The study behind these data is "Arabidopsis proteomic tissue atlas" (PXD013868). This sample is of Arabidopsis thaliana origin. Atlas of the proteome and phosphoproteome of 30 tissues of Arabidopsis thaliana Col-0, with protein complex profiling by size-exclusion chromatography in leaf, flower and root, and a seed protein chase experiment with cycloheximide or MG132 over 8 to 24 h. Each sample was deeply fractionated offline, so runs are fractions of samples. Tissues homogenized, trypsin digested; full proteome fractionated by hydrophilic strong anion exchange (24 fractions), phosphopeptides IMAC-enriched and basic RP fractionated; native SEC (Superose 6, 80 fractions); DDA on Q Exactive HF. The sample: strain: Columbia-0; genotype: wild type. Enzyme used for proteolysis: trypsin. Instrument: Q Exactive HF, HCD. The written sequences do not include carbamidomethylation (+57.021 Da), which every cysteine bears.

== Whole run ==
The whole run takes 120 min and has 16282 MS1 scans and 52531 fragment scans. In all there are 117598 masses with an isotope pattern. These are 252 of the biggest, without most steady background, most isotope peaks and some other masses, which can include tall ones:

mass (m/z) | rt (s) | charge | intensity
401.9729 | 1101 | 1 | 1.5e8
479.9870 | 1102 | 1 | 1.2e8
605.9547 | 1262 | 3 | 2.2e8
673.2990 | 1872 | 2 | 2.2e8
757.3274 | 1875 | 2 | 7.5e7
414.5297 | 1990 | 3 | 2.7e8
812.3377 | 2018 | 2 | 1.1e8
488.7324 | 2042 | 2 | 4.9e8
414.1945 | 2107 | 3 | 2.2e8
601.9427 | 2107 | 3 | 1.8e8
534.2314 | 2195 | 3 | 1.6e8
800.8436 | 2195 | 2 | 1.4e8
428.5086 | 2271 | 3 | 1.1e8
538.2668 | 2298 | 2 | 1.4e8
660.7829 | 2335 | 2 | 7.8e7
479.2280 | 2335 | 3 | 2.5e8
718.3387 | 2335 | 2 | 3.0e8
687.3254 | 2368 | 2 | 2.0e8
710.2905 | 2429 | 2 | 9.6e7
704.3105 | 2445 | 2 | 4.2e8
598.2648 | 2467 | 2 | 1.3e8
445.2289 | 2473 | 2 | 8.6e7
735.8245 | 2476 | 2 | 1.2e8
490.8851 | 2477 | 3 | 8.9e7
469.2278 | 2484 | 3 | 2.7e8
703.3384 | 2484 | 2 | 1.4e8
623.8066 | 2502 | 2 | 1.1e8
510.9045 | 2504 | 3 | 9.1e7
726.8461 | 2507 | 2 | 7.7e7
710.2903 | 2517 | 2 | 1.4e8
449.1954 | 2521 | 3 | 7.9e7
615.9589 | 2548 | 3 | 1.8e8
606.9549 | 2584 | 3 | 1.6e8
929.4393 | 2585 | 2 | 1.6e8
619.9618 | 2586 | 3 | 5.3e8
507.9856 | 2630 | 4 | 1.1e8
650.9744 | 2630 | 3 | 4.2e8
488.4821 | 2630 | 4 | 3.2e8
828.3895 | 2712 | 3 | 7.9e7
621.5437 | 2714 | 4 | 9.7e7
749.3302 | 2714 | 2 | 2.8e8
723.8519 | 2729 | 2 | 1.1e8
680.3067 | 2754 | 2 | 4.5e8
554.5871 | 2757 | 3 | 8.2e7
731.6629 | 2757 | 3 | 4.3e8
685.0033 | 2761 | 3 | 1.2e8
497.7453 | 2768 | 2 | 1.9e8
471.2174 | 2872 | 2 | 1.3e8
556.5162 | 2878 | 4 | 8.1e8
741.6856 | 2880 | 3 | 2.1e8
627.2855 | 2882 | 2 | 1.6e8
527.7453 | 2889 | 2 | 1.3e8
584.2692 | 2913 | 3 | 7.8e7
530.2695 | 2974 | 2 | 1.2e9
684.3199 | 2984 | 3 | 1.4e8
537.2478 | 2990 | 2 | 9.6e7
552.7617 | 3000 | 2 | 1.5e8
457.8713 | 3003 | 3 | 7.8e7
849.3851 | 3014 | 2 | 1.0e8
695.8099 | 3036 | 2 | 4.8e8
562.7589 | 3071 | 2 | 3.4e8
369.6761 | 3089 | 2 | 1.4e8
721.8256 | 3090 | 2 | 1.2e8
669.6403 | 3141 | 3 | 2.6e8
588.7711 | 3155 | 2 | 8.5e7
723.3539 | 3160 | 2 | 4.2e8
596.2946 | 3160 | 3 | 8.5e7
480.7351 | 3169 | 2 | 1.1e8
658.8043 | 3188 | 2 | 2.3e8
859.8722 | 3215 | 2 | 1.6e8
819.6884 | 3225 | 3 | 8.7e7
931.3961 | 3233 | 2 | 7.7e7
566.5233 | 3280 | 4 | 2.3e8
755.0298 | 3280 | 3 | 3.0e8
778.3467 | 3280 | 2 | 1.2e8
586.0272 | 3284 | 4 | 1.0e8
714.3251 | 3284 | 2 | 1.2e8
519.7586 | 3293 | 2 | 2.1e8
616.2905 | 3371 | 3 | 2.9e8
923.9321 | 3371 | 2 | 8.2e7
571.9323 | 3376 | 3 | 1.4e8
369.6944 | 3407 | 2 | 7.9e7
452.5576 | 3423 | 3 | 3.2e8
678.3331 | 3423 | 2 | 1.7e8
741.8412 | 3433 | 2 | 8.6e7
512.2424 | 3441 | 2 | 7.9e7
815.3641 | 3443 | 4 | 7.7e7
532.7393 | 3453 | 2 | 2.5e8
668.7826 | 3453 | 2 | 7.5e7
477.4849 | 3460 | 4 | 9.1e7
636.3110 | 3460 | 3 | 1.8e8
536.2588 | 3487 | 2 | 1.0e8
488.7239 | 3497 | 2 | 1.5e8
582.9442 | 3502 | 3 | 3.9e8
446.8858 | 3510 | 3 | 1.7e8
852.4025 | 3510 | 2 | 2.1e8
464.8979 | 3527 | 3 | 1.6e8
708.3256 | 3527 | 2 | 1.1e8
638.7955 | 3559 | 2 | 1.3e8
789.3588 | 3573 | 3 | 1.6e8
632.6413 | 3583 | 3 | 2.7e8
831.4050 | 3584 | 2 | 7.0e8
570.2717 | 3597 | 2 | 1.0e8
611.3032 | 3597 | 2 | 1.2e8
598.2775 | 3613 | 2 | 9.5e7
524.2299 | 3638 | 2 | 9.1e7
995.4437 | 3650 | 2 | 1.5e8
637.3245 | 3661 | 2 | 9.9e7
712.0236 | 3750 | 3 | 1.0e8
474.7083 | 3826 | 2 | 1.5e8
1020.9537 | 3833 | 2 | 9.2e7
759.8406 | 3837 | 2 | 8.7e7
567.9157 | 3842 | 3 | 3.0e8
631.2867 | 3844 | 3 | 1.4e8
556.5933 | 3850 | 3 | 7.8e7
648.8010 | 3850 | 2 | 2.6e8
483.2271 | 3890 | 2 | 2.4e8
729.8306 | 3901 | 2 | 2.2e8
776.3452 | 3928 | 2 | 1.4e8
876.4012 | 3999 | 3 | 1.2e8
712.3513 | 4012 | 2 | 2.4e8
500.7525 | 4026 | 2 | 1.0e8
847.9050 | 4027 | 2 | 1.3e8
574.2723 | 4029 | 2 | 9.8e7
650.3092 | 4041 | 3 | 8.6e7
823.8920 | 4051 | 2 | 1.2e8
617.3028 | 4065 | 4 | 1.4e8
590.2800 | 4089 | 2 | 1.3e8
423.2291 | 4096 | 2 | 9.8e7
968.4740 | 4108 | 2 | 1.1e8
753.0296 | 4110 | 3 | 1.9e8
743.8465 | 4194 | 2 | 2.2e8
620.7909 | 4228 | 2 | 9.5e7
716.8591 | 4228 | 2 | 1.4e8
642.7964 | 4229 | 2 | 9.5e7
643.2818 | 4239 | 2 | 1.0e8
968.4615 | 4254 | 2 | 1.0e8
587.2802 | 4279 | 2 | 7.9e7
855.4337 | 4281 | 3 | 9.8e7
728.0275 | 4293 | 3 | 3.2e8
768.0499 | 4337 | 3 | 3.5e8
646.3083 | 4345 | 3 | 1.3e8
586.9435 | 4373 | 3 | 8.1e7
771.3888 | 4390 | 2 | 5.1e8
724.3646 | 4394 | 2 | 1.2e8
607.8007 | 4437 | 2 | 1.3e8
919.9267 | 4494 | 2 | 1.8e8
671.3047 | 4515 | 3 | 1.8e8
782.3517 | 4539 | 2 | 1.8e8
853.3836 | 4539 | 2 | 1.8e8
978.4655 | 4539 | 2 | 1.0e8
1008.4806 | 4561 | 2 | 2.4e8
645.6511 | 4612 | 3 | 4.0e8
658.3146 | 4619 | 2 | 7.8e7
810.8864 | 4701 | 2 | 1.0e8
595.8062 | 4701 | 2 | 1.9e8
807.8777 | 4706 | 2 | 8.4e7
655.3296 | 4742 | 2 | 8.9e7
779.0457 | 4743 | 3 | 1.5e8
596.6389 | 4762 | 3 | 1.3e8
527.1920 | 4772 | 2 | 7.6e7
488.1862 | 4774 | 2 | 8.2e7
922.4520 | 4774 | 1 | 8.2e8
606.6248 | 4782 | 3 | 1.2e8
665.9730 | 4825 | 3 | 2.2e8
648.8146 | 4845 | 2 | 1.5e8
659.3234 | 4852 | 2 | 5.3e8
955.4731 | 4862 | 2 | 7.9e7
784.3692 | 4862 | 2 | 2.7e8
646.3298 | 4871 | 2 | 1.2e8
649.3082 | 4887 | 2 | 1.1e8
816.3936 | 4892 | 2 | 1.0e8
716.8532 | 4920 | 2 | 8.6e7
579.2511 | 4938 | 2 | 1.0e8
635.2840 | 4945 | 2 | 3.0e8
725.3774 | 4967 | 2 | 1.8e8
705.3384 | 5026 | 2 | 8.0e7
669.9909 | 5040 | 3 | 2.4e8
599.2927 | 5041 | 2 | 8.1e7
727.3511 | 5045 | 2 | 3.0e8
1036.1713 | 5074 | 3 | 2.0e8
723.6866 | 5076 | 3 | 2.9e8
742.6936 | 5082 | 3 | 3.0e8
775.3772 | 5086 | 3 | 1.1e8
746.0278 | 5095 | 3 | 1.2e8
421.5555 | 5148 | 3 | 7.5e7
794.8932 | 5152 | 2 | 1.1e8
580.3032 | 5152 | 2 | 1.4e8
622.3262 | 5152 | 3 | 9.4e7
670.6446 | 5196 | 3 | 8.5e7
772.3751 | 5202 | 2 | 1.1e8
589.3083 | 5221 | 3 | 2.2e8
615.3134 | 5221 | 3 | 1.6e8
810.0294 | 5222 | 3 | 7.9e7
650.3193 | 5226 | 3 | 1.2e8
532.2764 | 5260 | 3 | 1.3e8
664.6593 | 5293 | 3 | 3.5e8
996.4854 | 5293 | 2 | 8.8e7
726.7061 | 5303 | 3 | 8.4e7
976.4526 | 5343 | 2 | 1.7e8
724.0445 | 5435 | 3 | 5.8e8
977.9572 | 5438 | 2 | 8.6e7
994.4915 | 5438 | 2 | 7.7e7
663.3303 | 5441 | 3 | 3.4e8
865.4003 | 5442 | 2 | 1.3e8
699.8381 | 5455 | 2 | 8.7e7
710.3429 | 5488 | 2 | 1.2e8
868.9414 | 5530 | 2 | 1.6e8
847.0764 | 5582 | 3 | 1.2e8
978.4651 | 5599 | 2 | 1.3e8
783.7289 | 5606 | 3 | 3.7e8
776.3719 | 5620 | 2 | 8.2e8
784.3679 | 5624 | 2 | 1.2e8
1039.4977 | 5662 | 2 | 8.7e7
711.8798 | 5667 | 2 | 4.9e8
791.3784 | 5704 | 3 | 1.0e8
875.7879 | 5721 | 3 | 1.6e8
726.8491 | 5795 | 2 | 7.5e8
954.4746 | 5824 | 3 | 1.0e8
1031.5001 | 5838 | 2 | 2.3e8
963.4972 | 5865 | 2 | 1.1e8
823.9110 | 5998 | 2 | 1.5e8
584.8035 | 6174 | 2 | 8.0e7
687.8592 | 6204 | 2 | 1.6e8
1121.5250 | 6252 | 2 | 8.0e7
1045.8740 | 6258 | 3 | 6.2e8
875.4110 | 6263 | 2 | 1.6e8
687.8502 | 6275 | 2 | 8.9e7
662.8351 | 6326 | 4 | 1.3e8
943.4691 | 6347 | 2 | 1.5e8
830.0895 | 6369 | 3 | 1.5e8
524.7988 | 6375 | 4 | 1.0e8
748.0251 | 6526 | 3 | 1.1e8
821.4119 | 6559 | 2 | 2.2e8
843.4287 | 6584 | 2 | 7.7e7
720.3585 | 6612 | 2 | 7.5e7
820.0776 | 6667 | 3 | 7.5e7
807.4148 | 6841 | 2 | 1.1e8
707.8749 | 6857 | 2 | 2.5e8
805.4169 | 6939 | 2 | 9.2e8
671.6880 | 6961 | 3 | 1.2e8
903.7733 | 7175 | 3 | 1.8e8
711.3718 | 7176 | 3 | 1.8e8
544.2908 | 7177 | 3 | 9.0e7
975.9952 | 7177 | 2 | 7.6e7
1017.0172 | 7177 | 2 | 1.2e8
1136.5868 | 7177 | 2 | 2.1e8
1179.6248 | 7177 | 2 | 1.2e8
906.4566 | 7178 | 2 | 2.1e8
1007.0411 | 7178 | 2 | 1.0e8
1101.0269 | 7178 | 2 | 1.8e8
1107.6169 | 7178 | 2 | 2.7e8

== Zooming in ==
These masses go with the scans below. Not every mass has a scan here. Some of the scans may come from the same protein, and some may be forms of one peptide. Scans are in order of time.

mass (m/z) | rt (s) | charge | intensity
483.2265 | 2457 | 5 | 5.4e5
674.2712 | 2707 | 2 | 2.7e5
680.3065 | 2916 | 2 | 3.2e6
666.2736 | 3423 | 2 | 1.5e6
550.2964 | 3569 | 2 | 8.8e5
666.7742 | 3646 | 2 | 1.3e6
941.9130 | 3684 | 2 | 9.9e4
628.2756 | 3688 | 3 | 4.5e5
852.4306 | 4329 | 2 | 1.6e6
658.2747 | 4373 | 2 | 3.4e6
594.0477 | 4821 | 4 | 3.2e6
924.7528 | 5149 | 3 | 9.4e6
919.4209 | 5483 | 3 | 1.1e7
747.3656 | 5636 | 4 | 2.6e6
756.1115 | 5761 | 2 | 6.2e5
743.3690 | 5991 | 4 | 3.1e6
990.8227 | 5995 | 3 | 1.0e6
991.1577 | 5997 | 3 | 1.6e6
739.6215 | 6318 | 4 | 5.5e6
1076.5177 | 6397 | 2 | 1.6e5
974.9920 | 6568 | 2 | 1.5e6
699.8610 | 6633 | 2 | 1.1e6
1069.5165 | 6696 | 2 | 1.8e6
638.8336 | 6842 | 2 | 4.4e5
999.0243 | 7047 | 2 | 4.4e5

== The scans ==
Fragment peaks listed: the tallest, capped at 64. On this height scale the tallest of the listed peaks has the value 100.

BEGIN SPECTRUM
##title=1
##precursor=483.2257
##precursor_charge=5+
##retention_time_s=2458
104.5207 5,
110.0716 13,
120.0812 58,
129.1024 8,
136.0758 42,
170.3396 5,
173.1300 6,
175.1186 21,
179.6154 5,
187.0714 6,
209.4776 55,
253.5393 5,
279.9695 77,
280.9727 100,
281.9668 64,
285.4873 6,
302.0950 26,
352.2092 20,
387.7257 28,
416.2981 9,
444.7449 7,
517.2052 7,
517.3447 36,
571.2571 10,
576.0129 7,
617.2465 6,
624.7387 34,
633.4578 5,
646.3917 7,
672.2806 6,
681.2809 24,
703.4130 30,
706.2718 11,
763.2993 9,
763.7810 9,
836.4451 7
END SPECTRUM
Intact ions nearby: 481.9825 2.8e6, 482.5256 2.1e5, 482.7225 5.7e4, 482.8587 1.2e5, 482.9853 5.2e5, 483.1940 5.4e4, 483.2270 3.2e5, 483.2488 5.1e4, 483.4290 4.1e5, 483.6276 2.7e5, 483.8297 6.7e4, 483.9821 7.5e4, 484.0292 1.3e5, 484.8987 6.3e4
First choice: ISERDEYHDTDYNAGETLKR 0.90
Protein: CWZF3/5/7 THD domain-containing protein (At1g02990, A0A654E8E7)
Annotation: y1 175.1186 | y3 416.2981 | y4 517.3447 | y5 646.3917 | y6 703.4130 | y6++ 352.2092 | y7++ 387.7257 | y8++ 444.7449 | b11++ 681.2809 | b11-H2O++ 672.2806 | a2 173.1300 | int(YHDT) 517.2052 | Imm-H 110.0716 | Imm-Y 136.0758

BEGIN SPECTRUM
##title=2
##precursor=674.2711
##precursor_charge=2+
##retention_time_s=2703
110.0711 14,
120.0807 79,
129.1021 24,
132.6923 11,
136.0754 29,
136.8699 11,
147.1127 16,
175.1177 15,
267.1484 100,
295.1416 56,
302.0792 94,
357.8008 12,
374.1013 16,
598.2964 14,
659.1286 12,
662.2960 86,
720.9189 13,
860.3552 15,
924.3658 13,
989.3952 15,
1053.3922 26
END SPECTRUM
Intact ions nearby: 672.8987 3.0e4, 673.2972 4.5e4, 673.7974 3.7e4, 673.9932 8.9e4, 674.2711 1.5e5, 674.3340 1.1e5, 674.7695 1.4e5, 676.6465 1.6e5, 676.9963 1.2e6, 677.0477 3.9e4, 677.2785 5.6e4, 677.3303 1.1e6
First choice: FFEDM(+15.99)PDQM(+15.99)R 0.90
Protein: Pentatricopeptide repeat-containing protein At4g02820, mitochondrial (At4g02820, Q9SY07)
Annotation: y1 175.1177 | y5 662.2960 | y7 924.3658 | y8 1053.3922 | b2 295.1416 | y7-CH4SO 860.3552 | y8-CH4SO 989.3952 | a2 267.1484 | Imm-F 120.0807

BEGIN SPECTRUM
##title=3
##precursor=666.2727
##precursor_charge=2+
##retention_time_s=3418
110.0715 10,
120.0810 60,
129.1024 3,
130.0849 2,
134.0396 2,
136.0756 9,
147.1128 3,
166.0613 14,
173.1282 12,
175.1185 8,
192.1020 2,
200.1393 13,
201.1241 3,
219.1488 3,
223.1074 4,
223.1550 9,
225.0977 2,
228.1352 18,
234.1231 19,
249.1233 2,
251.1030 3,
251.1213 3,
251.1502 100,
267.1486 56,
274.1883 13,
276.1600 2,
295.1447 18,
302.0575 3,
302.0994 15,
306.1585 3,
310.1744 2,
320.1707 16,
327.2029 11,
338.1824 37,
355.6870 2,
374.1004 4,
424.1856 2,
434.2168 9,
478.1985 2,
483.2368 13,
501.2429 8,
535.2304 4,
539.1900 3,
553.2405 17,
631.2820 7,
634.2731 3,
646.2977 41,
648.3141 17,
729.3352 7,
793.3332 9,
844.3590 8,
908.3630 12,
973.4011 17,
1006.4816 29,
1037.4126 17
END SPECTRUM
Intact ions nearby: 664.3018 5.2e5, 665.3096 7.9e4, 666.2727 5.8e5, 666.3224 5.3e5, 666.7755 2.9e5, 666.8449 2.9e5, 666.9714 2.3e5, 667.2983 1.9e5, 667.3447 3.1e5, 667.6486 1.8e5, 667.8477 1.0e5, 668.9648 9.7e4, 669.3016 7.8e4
Against scan 2, the neutral mass is about 16.00 Da lighter. Recurring here: scan 2's b2 and y1. Moved by the same mass: scan 2's y5 to 646.2977, y7 to 908.3630, y8 to 1037.4126.
First choice: FFEDM(+15.99)PDQMR 0.99
Protein: Pentatricopeptide repeat-containing protein At4g02820, mitochondrial (At4g02820, Q9SY07)
Annotation: y1 175.1185 | y2 306.1585 | y3 434.2168 | y5 646.2977 | y6 793.3332 | y7 908.3630 | y8 1037.4126 | b2 295.1447 | b3 424.1856 | y6-CH4SO 729.3352 | y7-CH4SO 844.3590 | y8-CH4SO 973.4011 | a2 267.1486 | p-CH4SO++ 634.2731 | Imm-F 120.0810

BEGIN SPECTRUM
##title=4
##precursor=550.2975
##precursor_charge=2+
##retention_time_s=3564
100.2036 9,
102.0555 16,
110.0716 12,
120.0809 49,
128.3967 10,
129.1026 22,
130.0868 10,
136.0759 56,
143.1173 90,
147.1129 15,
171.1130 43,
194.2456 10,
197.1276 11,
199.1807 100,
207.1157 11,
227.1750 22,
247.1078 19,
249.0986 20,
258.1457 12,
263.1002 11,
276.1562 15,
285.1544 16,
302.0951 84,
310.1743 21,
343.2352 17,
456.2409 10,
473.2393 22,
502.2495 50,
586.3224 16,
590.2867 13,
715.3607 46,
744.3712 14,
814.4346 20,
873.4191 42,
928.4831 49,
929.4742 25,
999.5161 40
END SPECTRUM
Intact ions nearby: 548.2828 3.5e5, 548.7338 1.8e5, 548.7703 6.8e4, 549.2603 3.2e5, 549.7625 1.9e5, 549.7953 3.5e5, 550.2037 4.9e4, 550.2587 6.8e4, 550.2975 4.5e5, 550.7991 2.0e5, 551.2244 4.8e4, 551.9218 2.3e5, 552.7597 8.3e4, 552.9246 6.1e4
First choice: LIELEPEEK 0.90
Protein: Uncharacterized protein (At2g37400, A0A5S9X4W7)
Annotation: y1 147.1129 | y2 276.1562 | y4 502.2495 | y6 744.3712 | y7 873.4191 | b2 227.1750 | y1-H2O 129.1026 | y1-NH3 130.0868 | y2-H2O 258.1457 | a2 199.1807 | Imm-E 102.0555
Probably co-isolated: VANVELYYK [z=2] - b2 171.1130 | b3 285.1544 | y2 310.1743 | y3 473.2393 | y4 586.3224 | y5 715.3607 | y6 814.4346 | y8 999.5161

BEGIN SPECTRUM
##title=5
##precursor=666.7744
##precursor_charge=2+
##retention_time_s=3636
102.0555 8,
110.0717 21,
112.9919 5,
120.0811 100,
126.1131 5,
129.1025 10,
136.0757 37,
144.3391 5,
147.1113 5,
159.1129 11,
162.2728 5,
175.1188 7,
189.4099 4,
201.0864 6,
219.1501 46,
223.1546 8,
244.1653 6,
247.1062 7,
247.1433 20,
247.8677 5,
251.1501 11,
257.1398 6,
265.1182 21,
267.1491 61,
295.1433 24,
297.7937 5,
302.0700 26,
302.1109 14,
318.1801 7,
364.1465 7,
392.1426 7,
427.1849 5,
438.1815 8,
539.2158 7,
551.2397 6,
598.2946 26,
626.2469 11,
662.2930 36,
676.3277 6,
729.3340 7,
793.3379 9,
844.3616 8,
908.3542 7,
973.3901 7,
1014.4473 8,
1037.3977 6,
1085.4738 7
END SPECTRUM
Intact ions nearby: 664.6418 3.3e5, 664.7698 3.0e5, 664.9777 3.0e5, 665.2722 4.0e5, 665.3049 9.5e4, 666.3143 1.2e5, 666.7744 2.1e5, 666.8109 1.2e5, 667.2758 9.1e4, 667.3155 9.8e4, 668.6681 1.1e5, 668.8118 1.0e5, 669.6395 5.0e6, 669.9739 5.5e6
First choice: FFEDMPDQM(+15.99)R via the M+1 peak 0.98
Protein: Pentatricopeptide repeat-containing protein At4g02820, mitochondrial (At4g02820, Q9SY07)
Annotation: y1 175.1188 | y5 662.2930 | y6 793.3379 | y7 908.3542 | y8 1037.3977 | b2 295.1433 | b4 539.2158 | y5-CH4SO 598.2946 | y6-CH4SO 729.3340 | y7-CH4SO 844.3616 | a2 267.1491 | int(FED) 392.1426 | Imm-E 102.0555 | Imm-F 120.0811

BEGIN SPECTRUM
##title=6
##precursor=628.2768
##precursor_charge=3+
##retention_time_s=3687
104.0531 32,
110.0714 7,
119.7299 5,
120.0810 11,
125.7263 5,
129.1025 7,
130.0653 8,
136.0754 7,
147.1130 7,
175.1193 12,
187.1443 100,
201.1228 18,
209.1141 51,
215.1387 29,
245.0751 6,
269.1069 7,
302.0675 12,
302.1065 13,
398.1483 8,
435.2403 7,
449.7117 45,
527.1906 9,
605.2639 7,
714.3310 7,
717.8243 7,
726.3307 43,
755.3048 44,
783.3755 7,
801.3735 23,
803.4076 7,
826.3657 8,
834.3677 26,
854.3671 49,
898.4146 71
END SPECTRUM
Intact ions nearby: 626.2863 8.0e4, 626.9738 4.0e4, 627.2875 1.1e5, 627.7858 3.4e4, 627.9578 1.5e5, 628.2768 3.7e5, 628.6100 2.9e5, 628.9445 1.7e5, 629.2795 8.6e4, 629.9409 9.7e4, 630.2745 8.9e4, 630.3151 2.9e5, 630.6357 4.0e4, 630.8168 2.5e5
First choice: MHEELDVMPSSTSYEK 0.99
Protein: Pentatricopeptide repeat-containing protein At4g04790, mitochondrial (At4g04790, Q6NQ81)
Annotation: y1 147.1130 | y6 714.3310 | y8 898.4146 | y8++ 449.7117 | b2 269.1069 | b3 398.1483 | b4 527.1906 | b6 755.3048 | b7 854.3671 | y1-H2O 129.1025 | Imm-M 104.0531 | Imm-H 110.0714 | Imm-Y 136.0754

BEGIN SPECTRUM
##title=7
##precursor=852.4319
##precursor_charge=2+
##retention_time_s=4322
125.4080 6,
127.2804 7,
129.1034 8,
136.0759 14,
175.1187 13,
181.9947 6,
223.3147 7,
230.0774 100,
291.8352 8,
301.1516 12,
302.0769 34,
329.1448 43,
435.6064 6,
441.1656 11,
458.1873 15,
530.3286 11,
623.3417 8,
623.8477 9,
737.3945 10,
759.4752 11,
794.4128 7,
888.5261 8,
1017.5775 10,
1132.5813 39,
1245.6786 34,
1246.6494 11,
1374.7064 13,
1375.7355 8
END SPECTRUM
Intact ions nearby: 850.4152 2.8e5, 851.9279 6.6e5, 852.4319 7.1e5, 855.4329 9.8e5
First choice: DNVELDEETKELIR via the M+1 peak 0.99
Protein: Pentatricopeptide repeat-containing protein At4g02820, mitochondrial (At4g02820, Q9SY07)
Annotation: y1 175.1187 | y4 530.3286 | y6 759.4752 | y7 888.5261 | y9 1132.5813 | y10 1245.6786 | y10++ 623.3417 | y11 1374.7064 | y12++ 737.3945 | y13++ 794.4128 | b2 230.0774 | b3 329.1448 | b4 458.1873 | b4-NH3 441.1656 | a3 301.1516 | y10++ isotope 623.8477

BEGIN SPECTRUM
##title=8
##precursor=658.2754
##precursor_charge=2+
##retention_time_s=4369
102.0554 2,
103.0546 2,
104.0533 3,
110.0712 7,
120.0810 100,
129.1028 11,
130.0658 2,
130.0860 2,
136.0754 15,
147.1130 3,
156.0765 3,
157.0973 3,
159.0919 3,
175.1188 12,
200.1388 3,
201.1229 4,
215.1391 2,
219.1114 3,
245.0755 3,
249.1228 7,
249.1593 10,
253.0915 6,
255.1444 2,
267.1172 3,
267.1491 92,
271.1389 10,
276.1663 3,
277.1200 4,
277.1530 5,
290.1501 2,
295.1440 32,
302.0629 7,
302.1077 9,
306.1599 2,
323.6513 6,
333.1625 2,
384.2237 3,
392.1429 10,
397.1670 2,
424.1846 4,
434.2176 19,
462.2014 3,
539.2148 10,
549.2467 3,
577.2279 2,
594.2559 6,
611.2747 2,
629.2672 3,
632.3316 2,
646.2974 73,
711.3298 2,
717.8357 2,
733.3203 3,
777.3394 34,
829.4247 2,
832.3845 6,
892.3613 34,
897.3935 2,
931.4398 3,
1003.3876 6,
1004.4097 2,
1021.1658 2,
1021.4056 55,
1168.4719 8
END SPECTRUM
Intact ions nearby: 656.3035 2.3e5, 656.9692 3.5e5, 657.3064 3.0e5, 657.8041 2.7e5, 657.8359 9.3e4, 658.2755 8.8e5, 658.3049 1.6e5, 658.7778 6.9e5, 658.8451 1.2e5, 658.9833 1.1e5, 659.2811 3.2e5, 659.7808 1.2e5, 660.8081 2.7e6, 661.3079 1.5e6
Relative to scan 3, the neutral mass is about 15.99 Da lighter. The peaks in common include that scan's b2, b3, y1, y2, y3 and y5. Shifted by that mass: scan 3's y6 to 777.3394, y7 to 892.3613, y8 to 1021.4056.
First choice: FFEDMPDQMR 0.99
Protein: Pentatricopeptide repeat-containing protein At4g02820, mitochondrial (At4g02820, Q9SY07)
Annotation: y1 175.1188 | y2 306.1599 | y3 434.2176 | y4 549.2467 | y5 646.2974 | y5++ 323.6513 | y6 777.3394 | y7 892.3613 | y8 1021.4056 | y9 1168.4719 | b2 295.1440 | b3 424.1846 | b4 539.2148 | y5-NH3 629.2672 | y8-H2O 1003.3876 | a2 267.1491 | int(ED) 245.0755 | int(FE-CO) 249.1228 | int(FE) 277.1200 | int(FED) 392.1429 | Imm-E 102.0554 | Imm-M 104.0533 | Imm-F 120.0810

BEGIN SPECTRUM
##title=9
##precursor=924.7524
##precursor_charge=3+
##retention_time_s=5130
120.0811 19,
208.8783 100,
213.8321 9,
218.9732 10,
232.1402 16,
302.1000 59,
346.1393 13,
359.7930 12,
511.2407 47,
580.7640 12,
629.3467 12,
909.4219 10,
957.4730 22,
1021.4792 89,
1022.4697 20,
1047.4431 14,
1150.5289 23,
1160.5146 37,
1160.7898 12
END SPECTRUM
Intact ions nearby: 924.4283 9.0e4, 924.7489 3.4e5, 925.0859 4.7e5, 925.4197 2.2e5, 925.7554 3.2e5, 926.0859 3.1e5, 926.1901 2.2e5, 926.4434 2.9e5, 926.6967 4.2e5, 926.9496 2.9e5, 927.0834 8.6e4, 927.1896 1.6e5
First choice: EDDREAPSFLFESVEPGSQM(+15.99)SSVGR 0.60
Protein: Anthranilate synthase alpha subunit 1, chloroplastic (ASA1, P32068), if the peptide is right
Annotation: y2 232.1402 | y10 1021.4792 | y10++ 511.2407 | y11 1150.5289 | b9 1047.4431 | b10 1160.5146 | b10++ 580.7640 | y10-CH4SO 957.4730 | Imm-F 120.0811

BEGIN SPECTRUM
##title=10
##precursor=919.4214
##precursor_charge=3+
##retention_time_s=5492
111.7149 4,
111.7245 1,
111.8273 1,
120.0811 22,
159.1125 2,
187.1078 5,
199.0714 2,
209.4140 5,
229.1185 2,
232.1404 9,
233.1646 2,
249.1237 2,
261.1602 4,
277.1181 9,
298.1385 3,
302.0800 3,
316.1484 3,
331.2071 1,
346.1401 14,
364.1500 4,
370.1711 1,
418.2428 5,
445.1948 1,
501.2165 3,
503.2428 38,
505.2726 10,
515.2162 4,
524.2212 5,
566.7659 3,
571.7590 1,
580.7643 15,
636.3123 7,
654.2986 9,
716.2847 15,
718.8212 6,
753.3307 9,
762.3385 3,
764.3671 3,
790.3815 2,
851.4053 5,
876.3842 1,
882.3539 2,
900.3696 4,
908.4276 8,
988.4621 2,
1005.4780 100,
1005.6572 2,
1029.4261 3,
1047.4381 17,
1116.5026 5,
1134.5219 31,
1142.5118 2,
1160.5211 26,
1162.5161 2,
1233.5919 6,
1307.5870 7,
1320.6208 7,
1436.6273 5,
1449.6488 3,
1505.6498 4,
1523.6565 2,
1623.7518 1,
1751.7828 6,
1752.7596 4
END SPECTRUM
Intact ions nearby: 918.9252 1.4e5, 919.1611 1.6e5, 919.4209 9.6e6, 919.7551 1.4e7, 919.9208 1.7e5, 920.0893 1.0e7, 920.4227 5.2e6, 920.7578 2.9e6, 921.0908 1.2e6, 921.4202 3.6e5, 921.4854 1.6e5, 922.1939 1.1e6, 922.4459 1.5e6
First choice: EDDREAPSFLFESVEPGSQMSSVGR 0.99
Protein: Anthranilate synthase alpha subunit 1, chloroplastic (ASA1, P32068)
Annotation: y2 232.1404 | y3 331.2071 | y4 418.2428 | y5 505.2726 | y6 636.3123 | y7 764.3671 | y8 851.4053 | y9 908.4276 | y10 1005.4780 | y10++ 503.2428 | y11 1134.5219 | y12 1233.5919 | y13 1320.6208 | y14 1449.6488 | b6 716.2847 | b8 900.3696 | b9 1047.4381 | b9++ 524.2212 | b10 1160.5211 | b10++ 580.7643 | b11 1307.5870 | b11++ 654.2986 | b12 1436.6273 | b12++ 718.8212 | b13 1523.6565 | b13++ 762.3385 | b15 1751.7828 | b15++ 876.3842 | y10-NH3 988.4621 | y11-H2O 1116.5026 | b8-H2O 882.3539 | b9-H2O 1029.4261 | b9-H2O++ 515.2162 | b10-H2O 1142.5118 | b10-H2O++ 571.7590 | b13-H2O 1505.6498 | b13-H2O++ 753.3307 | int(SV-CO) 159.1125 | int(SV) 187.1078 | int(VE) 229.1185 | int(FL-CO) 233.1646 | int(FE-CO) 249.1237 | int(FL) 261.1602 | int(FE) 277.1181 | int(EAP) 298.1385 | int(ESV) 316.1484 | int(FES-H2O) 346.1401 | int(FES) 364.1500 | int(PGSQ) 370.1711 | int(ESVE) 445.1948 | int(PGSQM) 501.2165 | Imm-F 120.0811

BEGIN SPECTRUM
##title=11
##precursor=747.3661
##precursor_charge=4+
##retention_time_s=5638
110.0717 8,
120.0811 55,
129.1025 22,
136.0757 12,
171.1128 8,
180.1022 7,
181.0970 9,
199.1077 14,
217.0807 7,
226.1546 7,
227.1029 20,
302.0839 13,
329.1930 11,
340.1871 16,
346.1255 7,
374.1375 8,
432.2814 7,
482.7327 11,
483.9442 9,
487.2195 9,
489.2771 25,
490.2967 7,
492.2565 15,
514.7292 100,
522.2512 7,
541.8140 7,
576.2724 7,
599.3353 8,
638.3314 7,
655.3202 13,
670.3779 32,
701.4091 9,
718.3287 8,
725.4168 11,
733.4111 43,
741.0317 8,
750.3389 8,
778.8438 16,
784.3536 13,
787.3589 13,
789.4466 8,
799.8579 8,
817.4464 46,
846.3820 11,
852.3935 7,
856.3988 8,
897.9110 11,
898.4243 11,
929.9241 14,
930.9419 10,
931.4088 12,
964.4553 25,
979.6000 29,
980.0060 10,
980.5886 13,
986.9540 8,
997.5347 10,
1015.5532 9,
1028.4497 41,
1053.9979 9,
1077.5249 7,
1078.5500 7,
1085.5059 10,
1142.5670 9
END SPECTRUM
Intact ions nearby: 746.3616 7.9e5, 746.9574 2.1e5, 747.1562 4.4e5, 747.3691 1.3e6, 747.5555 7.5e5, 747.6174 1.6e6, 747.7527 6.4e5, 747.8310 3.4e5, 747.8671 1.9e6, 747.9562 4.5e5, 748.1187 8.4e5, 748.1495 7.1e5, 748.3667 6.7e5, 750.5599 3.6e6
First choice: KIEIDAFPTLM(+15.99)LYNHGVPM(+15.99)EYYGPR 0.99
Protein: Protein disulfide-isomerase 5-2 (PDIL5-2, Q94F09)
Annotation: y3 329.1930 | y4 492.2565 | y5 655.3202 | y8 1028.4497 | y8++ 514.7292 | y12++ 718.3287 | y13++ 799.8579 | y14++ 856.3988 | y15++ 929.9241 | y18++ 1085.5059 | b5 599.3353 | b6 670.3779 | b7 817.4464 | b9 1015.5532 | b11++ 638.3314 | b17++ 980.0060 | y8-CH4SO 964.4553 | y8-CH4SO++ 482.7327 | b9-H2O 997.5347 | a7 789.4466 | int(PT-CO) 171.1128 | int(PT-H2O) 181.0970 | int(PT) 199.1077 | int(PM(+15.99)E) 374.1375 | Imm-H 110.0717 | Imm-F 120.0811 | Imm-Y 136.0757

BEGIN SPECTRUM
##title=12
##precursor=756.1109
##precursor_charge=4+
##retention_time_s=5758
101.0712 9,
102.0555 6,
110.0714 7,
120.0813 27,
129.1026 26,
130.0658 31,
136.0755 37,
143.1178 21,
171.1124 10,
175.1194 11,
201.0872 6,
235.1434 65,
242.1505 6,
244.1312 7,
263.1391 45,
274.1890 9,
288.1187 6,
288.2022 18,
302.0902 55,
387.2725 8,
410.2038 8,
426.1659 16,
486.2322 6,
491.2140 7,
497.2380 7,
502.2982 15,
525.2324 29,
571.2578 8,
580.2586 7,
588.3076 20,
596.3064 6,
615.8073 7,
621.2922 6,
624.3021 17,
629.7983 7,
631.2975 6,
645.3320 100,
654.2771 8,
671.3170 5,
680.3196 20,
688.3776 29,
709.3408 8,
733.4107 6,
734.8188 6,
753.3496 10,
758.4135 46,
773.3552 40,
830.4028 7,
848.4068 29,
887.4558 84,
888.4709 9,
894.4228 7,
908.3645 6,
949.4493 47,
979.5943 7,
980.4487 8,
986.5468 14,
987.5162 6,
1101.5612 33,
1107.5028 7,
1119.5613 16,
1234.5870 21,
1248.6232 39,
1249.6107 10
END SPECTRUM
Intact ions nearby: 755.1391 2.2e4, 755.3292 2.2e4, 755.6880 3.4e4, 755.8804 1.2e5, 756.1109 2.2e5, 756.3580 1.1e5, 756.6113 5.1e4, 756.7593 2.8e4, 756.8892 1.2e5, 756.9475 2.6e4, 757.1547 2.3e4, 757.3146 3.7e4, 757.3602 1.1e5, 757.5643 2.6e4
First choice: YSHVM(+15.99)HISSTVTGELQDGLTCWDVLR via the M+1 peak 0.85 / YSHVM(+15.99)HISSTVTGELQ(+0.98)DGLTCWDVLR 0.10
The 1 Da shift has two readings: isotope or deamidation.
Protein: Anthranilate synthase alpha subunit 1, chloroplastic (ASA1, P32068)
Annotation under the best match: y1 175.1194 | y2 288.2022 | y3 387.2725 | y4 502.2982 | y5 688.3776 | y6 848.4068 | y7 949.4493 | y9 1119.5613 | y10 1234.5870 | b10++ 580.2586 | b11++ 629.7983 | b12++ 680.3196 | b14++ 773.3552 | y6-H2O 830.4028 | y9-H2O 1101.5612 | b10-H2O++ 571.2578 | b12-H2O++ 671.3170 | int(TGE) 288.1187 | Imm-Q 101.0712 | Imm-E 102.0555 | Imm-H 110.0714 | Imm-Y 136.0755

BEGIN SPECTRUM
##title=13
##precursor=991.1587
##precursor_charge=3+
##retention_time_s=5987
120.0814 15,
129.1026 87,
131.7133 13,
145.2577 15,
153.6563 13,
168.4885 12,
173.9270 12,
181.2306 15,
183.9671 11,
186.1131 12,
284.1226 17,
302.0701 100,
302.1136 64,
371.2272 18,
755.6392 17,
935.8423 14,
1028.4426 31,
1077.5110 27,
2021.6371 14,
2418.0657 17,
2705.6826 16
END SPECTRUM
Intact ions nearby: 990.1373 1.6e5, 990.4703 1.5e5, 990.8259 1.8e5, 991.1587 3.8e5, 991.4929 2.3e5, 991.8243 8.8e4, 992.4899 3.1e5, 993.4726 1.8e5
First choice: KIEIDAFPTLMLYNHGVPM(+15.99)EYYGPR via the M+1 peak 0.60
Protein: Protein disulfide-isomerase 5-2 (PDIL5-2, Q94F09), if the peptide is right
Annotation: y8 1028.4426 | y18++ 1077.5110 | b3 371.2272 | Imm-F 120.0814

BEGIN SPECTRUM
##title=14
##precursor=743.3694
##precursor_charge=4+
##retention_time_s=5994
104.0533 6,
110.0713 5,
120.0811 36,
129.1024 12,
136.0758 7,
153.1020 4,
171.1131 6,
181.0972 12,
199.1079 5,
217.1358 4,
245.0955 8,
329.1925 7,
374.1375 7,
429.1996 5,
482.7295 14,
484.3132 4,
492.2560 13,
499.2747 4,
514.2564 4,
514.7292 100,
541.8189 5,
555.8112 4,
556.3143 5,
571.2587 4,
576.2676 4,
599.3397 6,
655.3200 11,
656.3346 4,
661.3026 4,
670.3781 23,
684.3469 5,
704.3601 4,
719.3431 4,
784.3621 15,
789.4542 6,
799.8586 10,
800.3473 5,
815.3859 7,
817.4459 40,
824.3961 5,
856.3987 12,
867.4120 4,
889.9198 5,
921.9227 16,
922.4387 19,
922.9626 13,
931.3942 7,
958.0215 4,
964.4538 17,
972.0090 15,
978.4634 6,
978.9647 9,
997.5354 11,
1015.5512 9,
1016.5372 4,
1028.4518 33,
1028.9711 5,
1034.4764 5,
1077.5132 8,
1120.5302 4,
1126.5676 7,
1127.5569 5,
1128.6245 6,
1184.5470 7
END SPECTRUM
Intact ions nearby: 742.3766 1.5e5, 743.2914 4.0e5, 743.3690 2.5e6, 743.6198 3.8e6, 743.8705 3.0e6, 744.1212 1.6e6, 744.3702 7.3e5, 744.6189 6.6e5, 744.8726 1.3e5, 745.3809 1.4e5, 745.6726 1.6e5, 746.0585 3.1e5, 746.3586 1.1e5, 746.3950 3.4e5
Relative to scan 11, this peptide measures about 15.99 Da lighter. Recurring here: that scan's b9, y3, y4, y5, y8, y8++, y13++ and y14++. Moved by the same mass, divided by the ion's charge: scan 11's b17++ to 972.0090, y15++ to 921.9227, y18++ to 1077.5132.
First choice: KIEIDAFPTLMLYNHGVPM(+15.99)EYYGPR 0.99
Protein: Protein disulfide-isomerase 5-2 (PDIL5-2, Q94F09)
Annotation: y3 329.1925 | y4 492.2560 | y5 655.3200 | y6 784.3621 | y7 931.3942 | y8 1028.4518 | y8++ 514.7292 | y10 1184.5470 | y11++ 661.3026 | y13++ 799.8586 | y14++ 856.3987 | y15++ 921.9227 | y16++ 978.4634 | y18++ 1077.5132 | y22+++ 867.4120 | b4 484.3132 | b5 599.3397 | b6 670.3781 | b7 817.4459 | b9 1015.5512 | b10 1128.6245 | b17++ 972.0090 | y8-CH4SO 964.4538 | y8-CH4SO++ 482.7295 | y14-CH4SO++ 824.3961 | y15-CH4SO++ 889.9198 | b9-H2O 997.5354 | b9-H2O++ 499.2747 | b10-H2O++ 555.8112 | a7 789.4542 | int(PT-CO) 171.1131 | int(PT-H2O) 181.0972 | int(PT) 199.1079 | int(PM(+15.99)) 245.0955 | int(PM(+15.99)E) 374.1375 | int(EIDA) 429.1996 | int(PTLML) 556.3143 | Imm-M 104.0533 | Imm-H 110.0713 | Imm-F 120.0811 | Imm-Y 136.0758 | y16++ isotope 978.9647

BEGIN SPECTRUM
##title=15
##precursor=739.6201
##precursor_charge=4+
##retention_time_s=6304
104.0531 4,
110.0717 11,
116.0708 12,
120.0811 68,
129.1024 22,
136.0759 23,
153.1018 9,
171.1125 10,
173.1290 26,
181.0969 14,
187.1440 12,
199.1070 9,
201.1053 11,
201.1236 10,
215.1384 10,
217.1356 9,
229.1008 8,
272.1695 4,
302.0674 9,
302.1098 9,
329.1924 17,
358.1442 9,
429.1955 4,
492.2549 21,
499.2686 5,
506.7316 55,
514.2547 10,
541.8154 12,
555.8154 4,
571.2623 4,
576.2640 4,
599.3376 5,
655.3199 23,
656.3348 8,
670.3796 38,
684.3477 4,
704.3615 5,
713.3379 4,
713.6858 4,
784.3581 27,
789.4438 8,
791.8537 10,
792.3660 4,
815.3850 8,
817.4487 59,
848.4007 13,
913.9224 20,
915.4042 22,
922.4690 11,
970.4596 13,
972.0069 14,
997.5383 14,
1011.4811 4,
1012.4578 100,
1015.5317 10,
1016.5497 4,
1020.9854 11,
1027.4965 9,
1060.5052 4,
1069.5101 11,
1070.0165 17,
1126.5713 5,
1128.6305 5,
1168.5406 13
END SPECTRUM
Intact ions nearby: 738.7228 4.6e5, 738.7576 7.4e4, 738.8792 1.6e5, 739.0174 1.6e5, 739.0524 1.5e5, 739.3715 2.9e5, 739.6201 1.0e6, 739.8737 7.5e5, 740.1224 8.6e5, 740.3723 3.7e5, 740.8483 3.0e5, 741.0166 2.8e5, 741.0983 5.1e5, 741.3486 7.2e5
First choice: KIEIDAFPTLMLYNHGVPMEYYGPR via the M+1 peak 0.99
Protein: Protein disulfide-isomerase 5-2 (PDIL5-2, Q94F09)
Annotation: y2 272.1695 | y3 329.1924 | y4 492.2549 | y5 655.3199 | y6 784.3581 | y7 915.4042 | y8 1012.4578 | y8++ 506.7316 | y10 1168.5406 | y13++ 791.8537 | y14++ 848.4007 | y15++ 913.9224 | y16++ 970.4596 | y17++ 1020.9854 | y18++ 1069.5101 | y18+++ 713.3379 | b5 599.3376 | b6 670.3796 | b7 817.4487 | b9 1015.5317 | b10 1128.6305 | b16++ 922.4690 | b17++ 972.0069 | y10-NH3++ 576.2640 | y18-H2O++ 1060.5052 | b9-H2O 997.5383 | b9-H2O++ 499.2686 | b10-H2O++ 555.8154 | a7 789.4438 | int(PT-CO) 171.1125 | int(PT-H2O) 181.0969 | int(TL-CO) 187.1440 | int(PT) 199.1070 | int(PM-CO) 201.1053 | int(TL) 215.1384 | int(PM) 229.1008 | int(PME) 358.1442 | int(EIDA) 429.1955 | Imm-M 104.0531 | Imm-H 110.0717 | Imm-F 120.0811 | Imm-Y 136.0759 | y18++ isotope 1070.0165

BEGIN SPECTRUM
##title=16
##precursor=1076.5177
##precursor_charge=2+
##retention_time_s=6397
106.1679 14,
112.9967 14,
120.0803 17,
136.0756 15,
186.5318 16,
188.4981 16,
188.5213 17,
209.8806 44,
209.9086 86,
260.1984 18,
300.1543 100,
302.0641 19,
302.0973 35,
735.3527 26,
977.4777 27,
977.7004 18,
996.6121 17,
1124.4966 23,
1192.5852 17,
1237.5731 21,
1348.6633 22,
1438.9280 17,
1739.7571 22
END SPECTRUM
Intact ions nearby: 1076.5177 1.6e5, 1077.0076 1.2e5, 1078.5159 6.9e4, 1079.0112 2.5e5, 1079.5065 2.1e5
First choice: GELIGGCDIIM(+15.99)ELSESGDLK 0.90
Protein: Monothiol glutaredoxin-S17 (GRXS17, Q9ZPH2)
Annotation: y2 260.1984 | y7 735.3527 | y9 977.4777 | y10 1124.4966 | y16 1739.7571 | b3 300.1543

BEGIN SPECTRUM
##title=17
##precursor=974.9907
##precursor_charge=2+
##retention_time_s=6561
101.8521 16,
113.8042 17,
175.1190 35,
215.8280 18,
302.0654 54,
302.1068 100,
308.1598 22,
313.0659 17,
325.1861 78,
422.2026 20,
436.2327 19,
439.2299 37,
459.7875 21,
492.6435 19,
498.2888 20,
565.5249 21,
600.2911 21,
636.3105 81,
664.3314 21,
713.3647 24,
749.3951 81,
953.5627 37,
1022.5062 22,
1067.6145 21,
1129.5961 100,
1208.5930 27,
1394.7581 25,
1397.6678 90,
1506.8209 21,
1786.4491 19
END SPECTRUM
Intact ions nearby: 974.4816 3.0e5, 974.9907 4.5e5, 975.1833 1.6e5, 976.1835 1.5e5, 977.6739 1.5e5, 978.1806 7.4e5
First choice: NPLNLGGINLDDYFVER 0.90
Protein: Uncharacterized protein AT4g20720 (F21C20.70, Q9SVH5)
Annotation: y1 175.1190 | y5 713.3647 | y12 1397.6678 | b3 325.1861 | b4 439.2299 | b3-NH3 308.1598 | b4-NH3 422.2026

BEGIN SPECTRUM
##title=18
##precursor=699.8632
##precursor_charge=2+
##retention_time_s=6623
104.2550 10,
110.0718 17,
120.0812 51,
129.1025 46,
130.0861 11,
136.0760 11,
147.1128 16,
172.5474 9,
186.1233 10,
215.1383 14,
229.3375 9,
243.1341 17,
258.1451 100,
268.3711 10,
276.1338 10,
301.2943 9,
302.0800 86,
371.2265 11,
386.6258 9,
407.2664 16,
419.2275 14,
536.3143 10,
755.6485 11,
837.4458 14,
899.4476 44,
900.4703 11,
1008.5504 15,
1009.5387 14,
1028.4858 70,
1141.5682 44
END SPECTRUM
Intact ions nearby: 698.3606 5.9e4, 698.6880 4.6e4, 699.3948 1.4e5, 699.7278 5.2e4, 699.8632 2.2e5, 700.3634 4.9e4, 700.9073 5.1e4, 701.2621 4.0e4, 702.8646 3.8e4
First choice: SGLLEEAYEFIK 0.99
Protein: Pentatricopeptide repeat-containing protein At2g01510, mitochondrial (PCMP-H37, Q9ZVF4)
Annotation: y1 147.1128 | y3 407.2664 | y4 536.3143 | y7 899.4476 | y8 1028.4858 | y9 1141.5682 | b3 258.1451 | b4 371.2265 | y1-H2O 129.1025 | y1-NH3 130.0861 | int(LE-CO) 215.1383 | int(LE) 243.1341 | Imm-F 120.0812 | Imm-Y 136.0760

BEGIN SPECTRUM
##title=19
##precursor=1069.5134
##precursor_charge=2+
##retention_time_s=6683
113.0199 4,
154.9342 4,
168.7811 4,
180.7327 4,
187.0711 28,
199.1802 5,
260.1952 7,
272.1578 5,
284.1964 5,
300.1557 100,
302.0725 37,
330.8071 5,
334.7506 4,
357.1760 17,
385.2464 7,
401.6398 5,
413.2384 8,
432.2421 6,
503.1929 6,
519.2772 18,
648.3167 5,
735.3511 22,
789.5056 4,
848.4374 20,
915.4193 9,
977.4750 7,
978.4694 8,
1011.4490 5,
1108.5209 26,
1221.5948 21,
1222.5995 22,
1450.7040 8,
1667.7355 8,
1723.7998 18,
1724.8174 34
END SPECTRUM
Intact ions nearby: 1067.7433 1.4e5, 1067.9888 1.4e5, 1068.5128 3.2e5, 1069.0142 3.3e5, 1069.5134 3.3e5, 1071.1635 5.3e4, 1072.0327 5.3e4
First choice: GELIGGCDIIMELSESGDLK via the M+2 peak 0.99
Protein: Monothiol glutaredoxin-S17 (GRXS17, Q9ZPH2)
Annotation: y2 260.1952 | y4 432.2421 | y5 519.2772 | y6 648.3167 | y7 735.3511 | y8 848.4374 | y9 977.4750 | y10 1108.5209 | y11 1221.5948 | y16 1723.7998 | b2 187.0711 | b3 300.1557 | b4 413.2384 | b9 915.4193 | a3 272.1578 | a4 385.2464 | int(LIG) 284.1964 | y11 isotope 1222.5995 | y16 isotope 1724.8174

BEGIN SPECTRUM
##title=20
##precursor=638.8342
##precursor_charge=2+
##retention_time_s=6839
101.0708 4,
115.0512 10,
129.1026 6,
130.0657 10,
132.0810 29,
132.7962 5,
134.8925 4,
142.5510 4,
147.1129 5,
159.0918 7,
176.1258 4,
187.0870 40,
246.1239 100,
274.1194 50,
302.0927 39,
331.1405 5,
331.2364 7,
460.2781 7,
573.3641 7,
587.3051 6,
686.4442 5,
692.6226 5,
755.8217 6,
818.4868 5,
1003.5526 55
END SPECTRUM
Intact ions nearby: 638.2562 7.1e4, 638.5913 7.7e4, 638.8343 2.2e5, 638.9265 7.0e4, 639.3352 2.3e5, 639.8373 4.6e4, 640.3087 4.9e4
First choice: SWGEMLLELAK 0.99
Protein: hypothetical protein (AT9943_LOCUS18173, A0A7G2F849)
Annotation: y1 147.1129 | y3 331.2364 | y4 460.2781 | y5 573.3641 | y6 686.4442 | y9 1003.5526 | b2 274.1194 | b3 331.1405 | y1-H2O 129.1026 | a2 246.1239 | Imm-W 159.0918

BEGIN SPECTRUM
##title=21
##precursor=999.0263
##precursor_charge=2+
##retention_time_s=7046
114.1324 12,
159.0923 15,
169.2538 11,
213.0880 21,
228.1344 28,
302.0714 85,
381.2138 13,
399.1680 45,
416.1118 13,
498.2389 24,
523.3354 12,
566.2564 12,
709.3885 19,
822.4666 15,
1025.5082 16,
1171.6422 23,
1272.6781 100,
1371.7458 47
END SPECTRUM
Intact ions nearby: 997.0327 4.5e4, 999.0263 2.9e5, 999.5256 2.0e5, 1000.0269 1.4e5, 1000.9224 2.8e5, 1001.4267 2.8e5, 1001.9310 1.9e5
First choice: LNPDWVTYSVLTNLYAK 0.90
Protein: Pentatricopeptide repeat-containing protein At4g02820, mitochondrial (At4g02820, Q9SY07)
Annotation: y3 381.2138 | y6 709.3885 | y7 822.4666 | y10 1171.6422 | y11 1272.6781 | y12 1371.7458 | b2 228.1344 | int(PD) 213.0880 | int(PDW) 399.1680 | int(PDWV) 498.2389 | Imm-W 159.0923

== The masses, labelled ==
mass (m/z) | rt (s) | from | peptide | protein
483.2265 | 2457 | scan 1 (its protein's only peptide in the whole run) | ISERDEYHDTDYNAGETLKR | CWZF3/5/7 THD domain-containing protein (A0A654E8E7) (rests on one peptide)
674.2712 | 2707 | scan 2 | FFEDM(+15.99)PDQM(+15.99)R | At4g02820
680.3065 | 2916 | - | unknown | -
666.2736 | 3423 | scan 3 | FFEDM(+15.99)PDQMR | At4g02820
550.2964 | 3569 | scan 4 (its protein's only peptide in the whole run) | LIELEPEEK | Uncharacterized protein (A0A5S9X4W7) (rests on one peptide)
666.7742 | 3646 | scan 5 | FFEDMPDQM(+15.99)R via the M+1 peak | At4g02820
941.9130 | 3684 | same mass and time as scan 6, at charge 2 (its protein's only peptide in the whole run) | MHEELDVMPSSTSYEK | At4g04790 (rests on one peptide)
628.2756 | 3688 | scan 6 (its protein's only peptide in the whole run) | MHEELDVMPSSTSYEK | At4g04790 (rests on one peptide)
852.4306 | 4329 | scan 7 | DNVELDEETKELIR via the M+1 peak | At4g02820
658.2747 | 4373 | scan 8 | FFEDMPDQMR | At4g02820
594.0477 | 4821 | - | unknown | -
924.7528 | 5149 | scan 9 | EDDREAPSFLFESVEPGSQM(+15.99)SSVGR (uncertain) | ASA1, if the peptide is right
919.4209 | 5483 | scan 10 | EDDREAPSFLFESVEPGSQMSSVGR | ASA1
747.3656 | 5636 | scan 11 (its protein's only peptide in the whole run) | KIEIDAFPTLM(+15.99)LYNHGVPM(+15.99)EYYGPR | PDIL5-2 (rests on one peptide)
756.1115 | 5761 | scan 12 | YSHVM(+15.99)HISSTVTGELQDGLTCWDVLR via the M+1 peak | ASA1
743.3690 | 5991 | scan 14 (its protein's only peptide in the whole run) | KIEIDAFPTLMLYNHGVPM(+15.99)EYYGPR | PDIL5-2 (rests on one peptide)
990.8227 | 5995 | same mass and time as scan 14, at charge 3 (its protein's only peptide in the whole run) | KIEIDAFPTLMLYNHGVPM(+15.99)EYYGPR | PDIL5-2 (rests on one peptide)
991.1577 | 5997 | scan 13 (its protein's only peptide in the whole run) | KIEIDAFPTLMLYNHGVPM(+15.99)EYYGPR via the M+1 peak (uncertain) | PDIL5-2, if the peptide is right (rests on one peptide)
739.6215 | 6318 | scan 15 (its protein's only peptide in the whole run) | KIEIDAFPTLMLYNHGVPMEYYGPR via the M+1 peak | PDIL5-2 (rests on one peptide)
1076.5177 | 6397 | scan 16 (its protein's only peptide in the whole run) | GELIGGCDIIM(+15.99)ELSESGDLK | GRXS17 (rests on one peptide)
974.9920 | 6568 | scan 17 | NPLNLGGINLDDYFVER | F21C20.70
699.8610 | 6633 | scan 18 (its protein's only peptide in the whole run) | SGLLEEAYEFIK | PCMP-H37 (rests on one peptide)
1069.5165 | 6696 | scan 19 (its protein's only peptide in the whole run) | GELIGGCDIIMELSESGDLK via the M+2 peak | GRXS17 (rests on one peptide)
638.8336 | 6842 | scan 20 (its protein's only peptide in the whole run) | SWGEMLLELAK | hypothetical protein (A0A7G2F849) (rests on one peptide)
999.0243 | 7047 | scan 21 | LNPDWVTYSVLTNLYAK | At4g02820

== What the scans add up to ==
- Scans 2, 3, 5, 7, 8 and 21: 3 peptides of Pentatricopeptide repeat-containing protein At4g02820, mitochondrial (At4g02820, Q9SY07). These scans cover residues 151-160, 262-278 and 504-517 of its 532 residues.
- Scans 10 and 12: 2 peptides of Anthranilate synthase alpha subunit 1, chloroplastic (ASA1, P32068). These scans cover residues 103-127 and 450-475 of its 595 residues. Scan 9 may belong here too.